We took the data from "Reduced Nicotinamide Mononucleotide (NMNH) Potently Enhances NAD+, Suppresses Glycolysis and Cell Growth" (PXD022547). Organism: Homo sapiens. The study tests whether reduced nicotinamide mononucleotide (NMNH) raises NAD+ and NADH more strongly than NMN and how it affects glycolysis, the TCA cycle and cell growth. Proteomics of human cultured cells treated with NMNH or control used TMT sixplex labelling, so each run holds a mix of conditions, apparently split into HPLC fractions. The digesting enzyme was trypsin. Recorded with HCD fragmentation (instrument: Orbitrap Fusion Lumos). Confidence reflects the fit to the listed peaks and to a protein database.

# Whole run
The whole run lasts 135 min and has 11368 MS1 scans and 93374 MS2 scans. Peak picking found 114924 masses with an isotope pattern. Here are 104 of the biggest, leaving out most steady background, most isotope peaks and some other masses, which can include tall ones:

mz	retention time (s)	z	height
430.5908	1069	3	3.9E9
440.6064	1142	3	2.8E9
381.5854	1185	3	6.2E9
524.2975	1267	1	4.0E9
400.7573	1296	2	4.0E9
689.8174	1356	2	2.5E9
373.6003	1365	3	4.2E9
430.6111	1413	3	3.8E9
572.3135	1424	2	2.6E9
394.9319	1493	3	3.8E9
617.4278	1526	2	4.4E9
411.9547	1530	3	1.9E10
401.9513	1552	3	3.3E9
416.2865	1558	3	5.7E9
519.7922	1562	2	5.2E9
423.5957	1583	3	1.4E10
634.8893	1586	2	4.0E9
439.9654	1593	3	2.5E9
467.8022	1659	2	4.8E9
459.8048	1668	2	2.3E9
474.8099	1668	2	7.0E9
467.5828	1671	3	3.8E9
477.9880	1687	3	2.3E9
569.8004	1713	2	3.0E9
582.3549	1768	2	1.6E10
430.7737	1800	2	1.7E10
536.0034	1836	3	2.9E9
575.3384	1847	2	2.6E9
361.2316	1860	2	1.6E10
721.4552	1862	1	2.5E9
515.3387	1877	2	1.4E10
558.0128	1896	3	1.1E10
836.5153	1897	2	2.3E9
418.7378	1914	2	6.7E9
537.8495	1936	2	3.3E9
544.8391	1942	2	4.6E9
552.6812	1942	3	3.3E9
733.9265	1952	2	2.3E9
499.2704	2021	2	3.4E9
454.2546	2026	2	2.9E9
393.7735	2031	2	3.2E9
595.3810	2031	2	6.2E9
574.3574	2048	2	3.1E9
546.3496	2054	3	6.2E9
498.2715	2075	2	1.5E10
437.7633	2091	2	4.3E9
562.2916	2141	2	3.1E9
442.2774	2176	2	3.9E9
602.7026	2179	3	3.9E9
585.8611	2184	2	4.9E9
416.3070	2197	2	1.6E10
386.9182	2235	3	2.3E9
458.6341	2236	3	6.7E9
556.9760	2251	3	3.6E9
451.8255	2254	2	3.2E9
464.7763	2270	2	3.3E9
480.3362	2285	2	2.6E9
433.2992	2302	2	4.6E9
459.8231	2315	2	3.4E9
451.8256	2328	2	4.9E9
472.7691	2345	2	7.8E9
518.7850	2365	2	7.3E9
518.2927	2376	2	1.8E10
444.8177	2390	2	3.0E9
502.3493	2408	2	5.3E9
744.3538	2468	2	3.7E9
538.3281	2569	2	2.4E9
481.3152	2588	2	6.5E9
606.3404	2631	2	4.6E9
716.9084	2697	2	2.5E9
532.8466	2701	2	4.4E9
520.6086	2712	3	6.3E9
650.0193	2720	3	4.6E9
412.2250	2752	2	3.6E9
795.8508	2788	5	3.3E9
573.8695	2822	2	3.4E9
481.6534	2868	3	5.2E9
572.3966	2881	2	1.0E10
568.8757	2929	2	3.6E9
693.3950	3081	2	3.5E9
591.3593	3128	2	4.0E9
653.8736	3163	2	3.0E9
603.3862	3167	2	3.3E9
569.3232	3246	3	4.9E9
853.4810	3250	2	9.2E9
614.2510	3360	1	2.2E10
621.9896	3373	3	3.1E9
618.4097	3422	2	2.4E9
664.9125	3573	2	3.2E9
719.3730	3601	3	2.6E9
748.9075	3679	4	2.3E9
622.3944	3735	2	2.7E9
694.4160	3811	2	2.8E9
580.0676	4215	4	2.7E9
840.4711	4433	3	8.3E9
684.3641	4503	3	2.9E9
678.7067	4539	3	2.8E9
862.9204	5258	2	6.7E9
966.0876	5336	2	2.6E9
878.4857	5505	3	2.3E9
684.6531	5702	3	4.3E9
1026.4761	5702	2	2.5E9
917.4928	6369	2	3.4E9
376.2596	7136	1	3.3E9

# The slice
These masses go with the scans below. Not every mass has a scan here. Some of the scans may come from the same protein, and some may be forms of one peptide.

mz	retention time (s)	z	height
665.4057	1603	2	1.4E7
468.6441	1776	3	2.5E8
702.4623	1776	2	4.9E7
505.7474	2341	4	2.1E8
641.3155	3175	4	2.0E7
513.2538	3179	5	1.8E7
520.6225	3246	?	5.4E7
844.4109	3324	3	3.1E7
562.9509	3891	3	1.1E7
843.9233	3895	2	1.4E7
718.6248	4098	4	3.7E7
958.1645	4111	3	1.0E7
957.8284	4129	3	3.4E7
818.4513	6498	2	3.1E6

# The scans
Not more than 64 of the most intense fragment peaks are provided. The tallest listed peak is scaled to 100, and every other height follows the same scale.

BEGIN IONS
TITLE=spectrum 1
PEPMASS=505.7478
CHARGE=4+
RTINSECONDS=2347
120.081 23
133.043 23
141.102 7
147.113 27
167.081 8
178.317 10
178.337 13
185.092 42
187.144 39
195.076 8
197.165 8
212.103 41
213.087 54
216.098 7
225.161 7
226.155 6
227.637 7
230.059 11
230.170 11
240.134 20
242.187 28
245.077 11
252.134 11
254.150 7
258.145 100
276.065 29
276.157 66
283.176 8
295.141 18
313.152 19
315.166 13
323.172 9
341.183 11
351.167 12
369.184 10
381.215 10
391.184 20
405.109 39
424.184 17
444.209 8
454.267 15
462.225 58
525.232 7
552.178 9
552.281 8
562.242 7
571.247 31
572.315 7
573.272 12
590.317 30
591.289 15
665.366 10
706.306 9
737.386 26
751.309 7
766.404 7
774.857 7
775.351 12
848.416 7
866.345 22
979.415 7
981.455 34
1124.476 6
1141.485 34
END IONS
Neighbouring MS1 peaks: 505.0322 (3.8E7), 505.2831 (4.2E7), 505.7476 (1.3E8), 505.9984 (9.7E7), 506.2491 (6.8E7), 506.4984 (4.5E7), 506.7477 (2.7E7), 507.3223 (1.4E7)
Sequence: no confident match

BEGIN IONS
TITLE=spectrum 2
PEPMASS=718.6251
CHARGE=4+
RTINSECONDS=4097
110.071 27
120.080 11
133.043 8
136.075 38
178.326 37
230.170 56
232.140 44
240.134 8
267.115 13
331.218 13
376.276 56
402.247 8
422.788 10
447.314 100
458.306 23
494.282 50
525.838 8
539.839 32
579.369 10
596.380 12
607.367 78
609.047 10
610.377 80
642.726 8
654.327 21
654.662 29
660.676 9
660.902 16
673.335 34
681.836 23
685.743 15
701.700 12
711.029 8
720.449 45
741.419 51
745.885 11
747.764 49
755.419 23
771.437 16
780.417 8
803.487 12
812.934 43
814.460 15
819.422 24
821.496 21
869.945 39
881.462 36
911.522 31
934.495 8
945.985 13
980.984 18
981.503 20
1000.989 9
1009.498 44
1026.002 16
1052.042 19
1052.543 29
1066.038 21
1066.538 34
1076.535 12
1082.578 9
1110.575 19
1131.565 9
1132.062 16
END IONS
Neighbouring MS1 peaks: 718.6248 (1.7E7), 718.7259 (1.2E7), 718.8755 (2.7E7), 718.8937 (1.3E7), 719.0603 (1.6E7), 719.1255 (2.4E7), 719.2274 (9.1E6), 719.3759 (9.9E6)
Sequence: [TMT6plex]-TYILTC[Carbamidomethyl]EHDVLRDDGIMYAK[TMT6plex] (confidence 0.99)
Ions assigned: 447.314: y2 | 610.377: y3 | 607.367: b3 | 376.276: y1 | 230.170: tag ion | 741.419: y4 | 494.282: b2 | 720.449: b4 | 1009.498: b15^2 | 812.934: y12^2 | 136.075: immonium Y | 881.462: y13^2 | 1066.538: b16^2 iso1 | 673.335: b15^3 | 911.522: y6 | 654.662: b14^3 iso1 | 110.071: immonium H | 681.836: b9^2 | 755.419: y11^2 | 654.327: b14^3 | 1066.038: b16^2 | 821.496: b5 | 1110.575: b7 | 980.984: b14^2 | 1132.062: b17^2 iso1 | 1026.002: y15^2 | 331.218: b1 | 945.985: y14^2 | 803.487: b5-H2O | 579.369: a3 | 1000.989: b15-NH3^2 | 1131.565: b17^2 | 1082.578: a7 | 133.043: immonium C(cam) | 711.029: b16^3

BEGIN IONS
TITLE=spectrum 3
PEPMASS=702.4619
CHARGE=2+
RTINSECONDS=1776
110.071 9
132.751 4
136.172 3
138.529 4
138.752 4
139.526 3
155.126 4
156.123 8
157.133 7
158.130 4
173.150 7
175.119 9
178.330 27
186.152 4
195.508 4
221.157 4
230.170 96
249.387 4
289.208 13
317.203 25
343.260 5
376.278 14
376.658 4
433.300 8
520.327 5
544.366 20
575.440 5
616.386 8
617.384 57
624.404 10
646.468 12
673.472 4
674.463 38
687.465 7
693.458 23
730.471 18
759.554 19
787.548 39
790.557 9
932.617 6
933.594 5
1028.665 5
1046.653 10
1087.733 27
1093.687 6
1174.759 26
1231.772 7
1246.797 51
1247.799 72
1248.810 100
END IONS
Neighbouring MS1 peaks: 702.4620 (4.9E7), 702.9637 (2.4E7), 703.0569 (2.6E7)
Sequence: [TMT6plex]-SK[TMT6plex]LPSGK[TMT6plex] (confidence 0.99)
Ions assigned: 230.170: tag ion | 617.384: y4 | 787.548: b3 | 674.463: b2 | 1087.733: y6 | 317.203: b1 | 693.458: parent-H2O^2 | 544.366: y6^2 | 759.554: a3 | 730.471: y5 | 376.278: y1 | 289.208: a1 | 646.468: a2 | 433.300: y2 | 1028.665: b6 | 520.327: y3

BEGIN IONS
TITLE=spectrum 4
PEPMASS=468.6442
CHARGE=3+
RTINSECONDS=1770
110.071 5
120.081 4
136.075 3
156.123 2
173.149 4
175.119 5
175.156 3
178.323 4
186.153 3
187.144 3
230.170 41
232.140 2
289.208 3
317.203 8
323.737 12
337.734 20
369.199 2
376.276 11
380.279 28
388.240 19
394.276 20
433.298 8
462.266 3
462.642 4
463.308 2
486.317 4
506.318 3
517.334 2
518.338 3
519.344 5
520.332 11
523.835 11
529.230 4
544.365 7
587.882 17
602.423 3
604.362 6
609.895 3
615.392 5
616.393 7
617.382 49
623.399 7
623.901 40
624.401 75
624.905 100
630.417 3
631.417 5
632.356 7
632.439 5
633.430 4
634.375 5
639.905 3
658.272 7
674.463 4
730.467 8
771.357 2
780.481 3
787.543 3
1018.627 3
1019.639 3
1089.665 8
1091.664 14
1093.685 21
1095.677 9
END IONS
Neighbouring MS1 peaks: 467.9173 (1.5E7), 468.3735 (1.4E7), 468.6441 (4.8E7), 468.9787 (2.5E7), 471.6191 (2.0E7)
Same neutral mass as scan 3, in a different charge state and at about the same time. Shared peaks include that scan's b2, b3, y1, y2, y3, y4, y5 and y6^2.
Sequence: [TMT6plex]-SK[TMT6plex]LPSGK[TMT6plex] (confidence 0.99)
Ions assigned: 617.382: y4 | 230.170: tag ion | 394.276: b3^2 | 337.734: b2^2 | 520.332: y3 | 376.276: y1 | 730.467: y5 | 433.298: y2 | 317.203: b1 | 544.365: y6^2 | 462.642: parent-H2O^3 | 486.317: b5^2 | 674.463: b2 | 787.543: b3 | 506.318: b6-NH3^2 | 289.208: a1

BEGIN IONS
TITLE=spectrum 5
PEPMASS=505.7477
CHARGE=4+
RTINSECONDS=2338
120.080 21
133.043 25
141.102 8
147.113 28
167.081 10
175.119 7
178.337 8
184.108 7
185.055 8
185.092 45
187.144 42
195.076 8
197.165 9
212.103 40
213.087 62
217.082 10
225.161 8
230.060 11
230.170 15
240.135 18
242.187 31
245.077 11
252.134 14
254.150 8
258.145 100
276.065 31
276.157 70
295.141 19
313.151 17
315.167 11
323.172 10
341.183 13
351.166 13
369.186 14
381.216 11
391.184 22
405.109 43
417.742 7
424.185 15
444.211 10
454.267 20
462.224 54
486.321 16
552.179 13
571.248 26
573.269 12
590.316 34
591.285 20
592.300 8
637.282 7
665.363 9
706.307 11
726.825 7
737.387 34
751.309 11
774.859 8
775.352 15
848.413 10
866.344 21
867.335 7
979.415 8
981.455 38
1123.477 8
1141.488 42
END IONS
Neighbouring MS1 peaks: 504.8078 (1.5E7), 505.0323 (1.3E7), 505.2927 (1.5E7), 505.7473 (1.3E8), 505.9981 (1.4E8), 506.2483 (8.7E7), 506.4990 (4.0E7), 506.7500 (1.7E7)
Sequence: GSLVPRDMDSSGRDMQLR (confidence 0.25)
Ions assigned: 258.145: b3 | 454.267: b5 | 240.135: b3-H2O | 775.352: y13-NH3^2 | 573.269: b11^2 | 774.859: y13-H2O^2 | 175.119: y1

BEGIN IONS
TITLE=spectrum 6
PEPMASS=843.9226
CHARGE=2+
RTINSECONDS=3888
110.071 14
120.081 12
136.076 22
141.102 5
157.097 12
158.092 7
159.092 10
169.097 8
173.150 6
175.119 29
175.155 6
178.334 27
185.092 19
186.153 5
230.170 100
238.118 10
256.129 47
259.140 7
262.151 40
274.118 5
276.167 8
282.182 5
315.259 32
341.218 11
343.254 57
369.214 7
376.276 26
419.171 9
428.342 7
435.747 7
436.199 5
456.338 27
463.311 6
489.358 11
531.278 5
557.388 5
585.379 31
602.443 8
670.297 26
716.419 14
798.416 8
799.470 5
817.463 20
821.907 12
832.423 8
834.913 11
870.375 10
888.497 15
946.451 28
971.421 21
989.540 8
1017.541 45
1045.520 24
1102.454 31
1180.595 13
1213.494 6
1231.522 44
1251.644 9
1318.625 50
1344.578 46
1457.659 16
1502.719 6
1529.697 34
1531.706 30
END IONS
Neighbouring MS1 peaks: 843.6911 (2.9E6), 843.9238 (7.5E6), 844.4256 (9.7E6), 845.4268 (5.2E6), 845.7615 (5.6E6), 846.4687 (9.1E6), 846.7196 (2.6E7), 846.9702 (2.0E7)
Sequence: [TMT6plex]-LIEMTAEYAC[Carbamidomethyl]TR (confidence 0.99)
Ions assigned: 230.170: tag ion | 343.254: b1 | 1344.578: y11 | 1017.541: b7 | 1231.522: y10 | 315.259: a1 | 1102.454: y9 | 585.379: b3 | 175.119: y1 | 456.338: b2 | 670.297: y5 | 136.076: immonium Y | 971.421: y8 | 817.463: b5 | 888.497: b6 | 716.419: b4 | 1180.595: b8 | 834.913: parent-H2O^2 | 870.375: y7 | 1251.644: b9 | 419.171: y3-NH3 | 276.167: y2 | 158.092: y1-NH3 | 428.342: a2 | 259.140: y2-NH3 | 1213.494: y10-H2O | 557.388: a3 | 799.470: b5-H2O | 436.199: y3

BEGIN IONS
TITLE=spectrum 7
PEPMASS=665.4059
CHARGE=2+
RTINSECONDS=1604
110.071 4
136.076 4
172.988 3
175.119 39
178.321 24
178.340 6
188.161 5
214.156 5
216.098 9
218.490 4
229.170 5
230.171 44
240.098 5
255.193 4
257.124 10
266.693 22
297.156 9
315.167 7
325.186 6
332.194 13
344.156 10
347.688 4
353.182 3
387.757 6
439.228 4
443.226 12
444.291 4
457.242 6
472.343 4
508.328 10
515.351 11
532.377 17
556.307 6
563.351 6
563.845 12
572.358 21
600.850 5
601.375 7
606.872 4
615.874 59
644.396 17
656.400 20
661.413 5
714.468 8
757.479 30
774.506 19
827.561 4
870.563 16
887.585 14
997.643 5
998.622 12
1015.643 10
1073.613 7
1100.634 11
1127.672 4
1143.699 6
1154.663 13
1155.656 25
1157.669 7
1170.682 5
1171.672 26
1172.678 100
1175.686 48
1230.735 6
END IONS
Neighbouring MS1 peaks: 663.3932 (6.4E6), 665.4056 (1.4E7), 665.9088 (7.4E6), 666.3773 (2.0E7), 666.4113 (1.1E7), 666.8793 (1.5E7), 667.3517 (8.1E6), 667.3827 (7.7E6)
Sequence: VSQQILEK[TMT6plex]R (confidence 0.99)
Ions assigned: 615.874: y8^2 | 230.171: tag ion | 175.119: y1 | 757.479: y4-NH3 | 572.358: y7^2 | 656.400: parent-H2O^2 | 774.506: y4 | 532.377: y2 | 644.396: y3-NH3 | 870.563: y5-NH3 | 887.585: y5 | 998.622: y6-NH3 | 443.226: b4 | 563.845: y7-NH3^2 | 515.351: y2-NH3 | 508.328: y6^2 | 257.124: int QQ | 1015.643: y6 | 344.156: int SQQ | 216.098: int SQ | 297.156: b3-H2O | 315.167: b3 | 556.307: b5 | 387.757: y4^2 | 563.351: y7-H2O^2 | 457.242: int SQQI | 1230.735: y8 | 1143.699: y7 | 661.413: y3 | 997.643: y6-H2O | 606.872: y8-H2O^2 | 444.291: y5^2

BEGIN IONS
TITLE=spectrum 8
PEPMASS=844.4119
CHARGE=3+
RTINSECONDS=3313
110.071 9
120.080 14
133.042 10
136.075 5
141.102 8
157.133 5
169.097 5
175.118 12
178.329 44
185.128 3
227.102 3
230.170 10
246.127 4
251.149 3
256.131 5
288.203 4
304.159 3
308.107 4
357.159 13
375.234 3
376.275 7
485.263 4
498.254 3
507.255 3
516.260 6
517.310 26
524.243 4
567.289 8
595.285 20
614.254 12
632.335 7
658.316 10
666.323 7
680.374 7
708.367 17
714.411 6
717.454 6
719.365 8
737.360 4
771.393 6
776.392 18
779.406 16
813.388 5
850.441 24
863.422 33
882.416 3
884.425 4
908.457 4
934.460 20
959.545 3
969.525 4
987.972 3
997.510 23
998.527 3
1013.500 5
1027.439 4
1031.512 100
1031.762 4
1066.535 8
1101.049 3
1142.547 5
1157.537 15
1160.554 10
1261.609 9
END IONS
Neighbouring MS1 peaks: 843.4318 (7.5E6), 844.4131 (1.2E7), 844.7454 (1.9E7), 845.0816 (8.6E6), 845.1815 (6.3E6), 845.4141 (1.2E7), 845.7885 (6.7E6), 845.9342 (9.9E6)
Sequence: LASGEHIAAFC[Carbamidomethyl]LTEPASGSDAASIR (confidence 0.99)
Ions assigned: 1031.512: y11 | 863.422: y9 | 517.310: y5 | 850.441: b9 | 997.510: b10 | 595.285: b6 | 934.460: y10 | 776.392: y8 | 708.367: b7 | 779.406: b8 | 1157.537: b11 | 120.080: immonium F | 175.118: y1 | 1160.554: y12 | 133.042: immonium C(cam) | 110.071: immonium H | 1261.609: y13 | 567.289: a6 | 719.365: y7 | 141.102: int PA-CO | 680.374: a7 | 632.335: y6 | 516.260: y11^2 | 1013.500: y11-H2O | 256.131: int PAS | 157.133: a2 | 169.097: int PA | 1142.547: y12-H2O | 288.203: y2 | 308.107: int FC[Carbamidomethyl] | 185.128: b2 | 507.255: y11-H2O^2 | 251.149: int HI | 375.234: y3 | 227.102: int EP

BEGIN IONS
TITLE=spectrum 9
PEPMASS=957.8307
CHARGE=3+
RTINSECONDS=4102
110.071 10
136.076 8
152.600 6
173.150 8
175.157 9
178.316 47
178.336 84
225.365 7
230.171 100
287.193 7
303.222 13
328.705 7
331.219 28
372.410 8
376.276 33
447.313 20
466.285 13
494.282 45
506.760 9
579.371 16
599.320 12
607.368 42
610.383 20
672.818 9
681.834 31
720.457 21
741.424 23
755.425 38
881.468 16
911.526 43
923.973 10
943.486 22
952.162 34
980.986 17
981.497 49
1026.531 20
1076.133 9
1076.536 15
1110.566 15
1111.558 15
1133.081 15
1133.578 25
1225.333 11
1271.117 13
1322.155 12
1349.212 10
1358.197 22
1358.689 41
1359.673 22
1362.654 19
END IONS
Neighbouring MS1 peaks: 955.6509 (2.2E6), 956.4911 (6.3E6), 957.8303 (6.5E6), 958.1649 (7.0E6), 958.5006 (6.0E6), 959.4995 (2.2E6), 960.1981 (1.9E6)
Same neutral mass as scan 2, in a different charge state and at about the same time. The peaks in common include scan 2's b14^2, y1, y2, y3, y4, y6, y11^2 and y13^2.
Sequence: [TMT6plex]-TYILTC[Carbamidomethyl]EHDVLRDDGIMYAK[TMT6plex] (confidence 0.99)
Ions assigned: 230.171: tag ion | 494.282: b2 | 911.526: y6 | 607.368: b3 | 755.425: y11^2 | 952.162: parent-NH3^3 | 376.276: y1 | 681.834: b9^2 | 331.219: b1 | 1133.578: y17^2 iso1 | 741.424: y4 | 720.457: b4 | 1026.531: y7 | 447.313: y2 | 610.383: y3 | 1362.654: b9 | 980.986: b14^2 | 579.371: a3 | 881.468: y13^2 | 1133.081: y17^2 | 1110.566: b7 | 1076.536: y16^2 | 466.285: a2 | 303.222: a1 | 1271.117: y19^2 | 110.071: immonium H | 672.818: b9-H2O^2 | 136.076: immonium Y

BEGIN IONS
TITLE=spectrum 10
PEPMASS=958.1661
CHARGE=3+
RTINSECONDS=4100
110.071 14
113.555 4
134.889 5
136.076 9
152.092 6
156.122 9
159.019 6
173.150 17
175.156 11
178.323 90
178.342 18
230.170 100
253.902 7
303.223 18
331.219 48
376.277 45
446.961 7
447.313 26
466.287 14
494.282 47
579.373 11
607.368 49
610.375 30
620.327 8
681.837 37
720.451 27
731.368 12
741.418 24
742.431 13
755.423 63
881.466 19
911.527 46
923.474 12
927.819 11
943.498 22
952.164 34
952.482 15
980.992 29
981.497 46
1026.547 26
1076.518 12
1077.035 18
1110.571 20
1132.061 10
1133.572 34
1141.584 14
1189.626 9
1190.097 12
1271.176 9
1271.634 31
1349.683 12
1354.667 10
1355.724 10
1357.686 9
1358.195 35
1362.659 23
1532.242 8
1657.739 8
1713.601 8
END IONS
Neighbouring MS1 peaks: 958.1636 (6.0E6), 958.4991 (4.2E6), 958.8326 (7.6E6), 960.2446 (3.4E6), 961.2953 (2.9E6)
Sequence: [TMT6plex]-TYILTC[Carbamidomethyl]EHDVLRDDGIMYAK[TMT6plex] via the M+1 peak (confidence 0.99)
Ions assigned: 230.170: tag ion | 755.423: y11^2 | 607.368: b3 | 331.219: b1 | 494.282: b2 | 911.527: y6 | 981.497: b14^2 iso1 | 376.277: y1 | 681.837: b9^2 | 952.164: parent-NH3^3 | 610.375: y3 | 980.992: b14^2 | 720.451: b4 | 1026.547: y7 | 447.313: y2 | 741.418: y4 | 1362.659: b9 | 1110.571: b7 | 881.466: y13^2 | 303.223: a1 | 466.287: a2 | 1141.584: y8 | 110.071: immonium H | 1076.518: y16^2 | 923.474: b13^2 | 731.368: b10^2 | 579.373: a3 | 136.076: immonium Y | 1189.626: y18^2

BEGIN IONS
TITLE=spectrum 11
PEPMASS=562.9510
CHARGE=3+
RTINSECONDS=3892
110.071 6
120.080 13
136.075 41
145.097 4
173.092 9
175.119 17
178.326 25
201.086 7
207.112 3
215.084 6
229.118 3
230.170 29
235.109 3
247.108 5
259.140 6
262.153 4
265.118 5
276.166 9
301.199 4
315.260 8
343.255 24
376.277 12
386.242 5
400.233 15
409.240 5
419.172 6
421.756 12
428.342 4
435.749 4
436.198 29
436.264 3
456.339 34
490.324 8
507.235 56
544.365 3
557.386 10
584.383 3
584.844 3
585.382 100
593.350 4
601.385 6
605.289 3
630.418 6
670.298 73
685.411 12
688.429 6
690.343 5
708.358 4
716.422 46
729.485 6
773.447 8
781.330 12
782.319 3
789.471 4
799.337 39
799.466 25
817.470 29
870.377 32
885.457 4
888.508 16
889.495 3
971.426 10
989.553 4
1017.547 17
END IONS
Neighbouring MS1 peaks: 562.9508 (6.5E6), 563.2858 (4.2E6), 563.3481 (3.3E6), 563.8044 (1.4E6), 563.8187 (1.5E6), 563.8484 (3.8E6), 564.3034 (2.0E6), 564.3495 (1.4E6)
The same neutral mass as scan 6, in a different charge state and at about the same time. Recurring here: that scan's b6, b7, y1, y2, y3, y5, y7 and y8.
Sequence: [TMT6plex]-LIEMTAEYAC[Carbamidomethyl]TR (confidence 0.99)
Ions assigned: 585.382: b3 | 670.298: y5 | 507.235: y4 | 716.422: b4 | 136.075: immonium Y | 799.337: y6 | 456.339: b2 | 870.377: y7 | 230.170: tag ion | 436.198: y3 | 817.470: b5 | 799.466: b5-H2O | 343.255: b1 | 175.119: y1 | 1017.547: b7 | 888.508: b6 | 781.330: y6-H2O | 557.386: a3 | 971.426: y8 | 276.166: y2 | 173.092: int TA | 315.260: a1 | 201.086: int AE | 688.429: a4 | 259.140: y2-NH3 | 419.172: y3-NH3 | 428.342: a2 | 145.097: int TA-CO | 989.553: a7 | 789.471: a5 | 207.112: int YA-CO | 235.109: int YA | 782.319: y6-NH3

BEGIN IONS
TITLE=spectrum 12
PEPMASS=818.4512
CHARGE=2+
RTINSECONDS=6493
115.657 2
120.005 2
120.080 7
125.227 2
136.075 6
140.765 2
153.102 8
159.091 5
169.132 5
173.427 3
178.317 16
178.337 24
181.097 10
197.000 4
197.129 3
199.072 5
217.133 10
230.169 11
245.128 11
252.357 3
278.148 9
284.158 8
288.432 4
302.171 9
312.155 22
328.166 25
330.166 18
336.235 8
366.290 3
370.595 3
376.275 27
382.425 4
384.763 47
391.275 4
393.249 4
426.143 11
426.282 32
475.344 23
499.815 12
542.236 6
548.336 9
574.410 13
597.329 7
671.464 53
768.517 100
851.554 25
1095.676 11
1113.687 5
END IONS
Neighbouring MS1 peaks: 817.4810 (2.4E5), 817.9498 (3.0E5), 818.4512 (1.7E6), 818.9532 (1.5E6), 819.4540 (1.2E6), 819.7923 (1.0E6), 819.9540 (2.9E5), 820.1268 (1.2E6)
Sequence: unidentified

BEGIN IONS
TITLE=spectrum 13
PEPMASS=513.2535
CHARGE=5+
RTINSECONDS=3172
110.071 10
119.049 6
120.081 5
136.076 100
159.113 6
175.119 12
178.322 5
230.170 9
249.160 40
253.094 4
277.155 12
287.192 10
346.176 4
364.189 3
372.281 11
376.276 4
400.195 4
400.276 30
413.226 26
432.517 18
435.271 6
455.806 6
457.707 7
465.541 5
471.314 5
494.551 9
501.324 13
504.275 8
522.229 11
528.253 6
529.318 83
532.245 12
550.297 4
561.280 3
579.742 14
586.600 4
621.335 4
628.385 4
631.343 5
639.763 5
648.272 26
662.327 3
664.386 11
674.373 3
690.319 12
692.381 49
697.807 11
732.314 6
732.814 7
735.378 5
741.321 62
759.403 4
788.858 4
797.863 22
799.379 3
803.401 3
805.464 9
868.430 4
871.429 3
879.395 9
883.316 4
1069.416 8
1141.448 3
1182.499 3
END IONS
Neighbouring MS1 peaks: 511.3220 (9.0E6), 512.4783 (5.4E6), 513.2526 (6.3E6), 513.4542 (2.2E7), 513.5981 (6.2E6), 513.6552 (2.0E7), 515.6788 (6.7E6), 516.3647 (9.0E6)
Sequence: [TMT6plex]-GLEYLYLSVHDEDRDDHTR (confidence 0.99)
Ions assigned: 136.076: immonium Y | 529.318: b3 | 741.321: y12^2 | 692.381: b4 | 249.160: int YL-CO | 400.276: b2 | 413.226: y3 | 648.272: y10^2 | 797.863: y13^2 | 432.517: y10^3 | 579.742: y9^2 | 501.324: a3 | 532.245: y13^3 | 277.155: int YL | 175.119: y1 | 372.281: a2 | 697.807: y11^2 | 664.386: a4 | 522.229: y8^2 | 287.192: b1 | 110.071: immonium H | 805.464: b5 | 879.395: y14^2 | 230.170: tag ion | 494.551: y12^3 | 732.814: y12-NH3^2 | 457.707: y7^2 | 732.314: y12-H2O^2 | 528.253: y4 | 465.541: y11^3 | 639.763: y10-NH3^2 | 400.195: y6^2 | 586.600: y14^3 | 346.176: int YLS-H2O | 253.094: int HD | 788.858: y13-H2O^2 | 799.379: y6 | 364.189: int YLS | 674.373: b4-H2O | 1141.448: y9-NH3

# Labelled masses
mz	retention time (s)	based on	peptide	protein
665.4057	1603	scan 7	VSQQILEK[TMT6plex]R	ACAD9
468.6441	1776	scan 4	[TMT6plex]-SK[TMT6plex]LPSGK[TMT6plex]	DYNC1LI2
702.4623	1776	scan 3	[TMT6plex]-SK[TMT6plex]LPSGK[TMT6plex]	DYNC1LI2
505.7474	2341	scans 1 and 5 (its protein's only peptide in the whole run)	GSLVPRDMDSSGRDMQLR (only a guess)	CFAP47, if the peptide is right (rests on one peptide)
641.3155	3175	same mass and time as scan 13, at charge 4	[TMT6plex]-GLEYLYLSVHDEDRDDHTR	DYNC1LI2
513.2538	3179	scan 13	[TMT6plex]-GLEYLYLSVHDEDRDDHTR	DYNC1LI2
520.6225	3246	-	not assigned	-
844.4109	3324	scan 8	LASGEHIAAFC[Carbamidomethyl]LTEPASGSDAASIR	ACAD9
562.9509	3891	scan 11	[TMT6plex]-LIEMTAEYAC[Carbamidomethyl]TR	ACAD9
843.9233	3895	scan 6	[TMT6plex]-LIEMTAEYAC[Carbamidomethyl]TR	ACAD9
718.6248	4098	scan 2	[TMT6plex]-TYILTC[Carbamidomethyl]EHDVLRDDGIMYAK[TMT6plex]	NCEH1
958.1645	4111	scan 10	[TMT6plex]-TYILTC[Carbamidomethyl]EHDVLRDDGIMYAK[TMT6plex] via the M+1 peak	NCEH1
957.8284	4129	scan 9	[TMT6plex]-TYILTC[Carbamidomethyl]EHDVLRDDGIMYAK[TMT6plex]	NCEH1
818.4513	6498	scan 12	not assigned	-

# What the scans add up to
- Scans 3, 4 and 13: 2 peptides of Cytoplasmic dynein 1 light intermediate chain 2 (DYNC1LI2, O43237). These scans cover residues 49-55 and 85-103 of its 492 residues.
- Scans 6, 7, 8 and 11: 3 peptides of Complex I assembly factor ACAD9, mitochondrial (ACAD9, Q9H845). These scans cover residues 169-193, 318-329 and 601-609 of its 621 residues.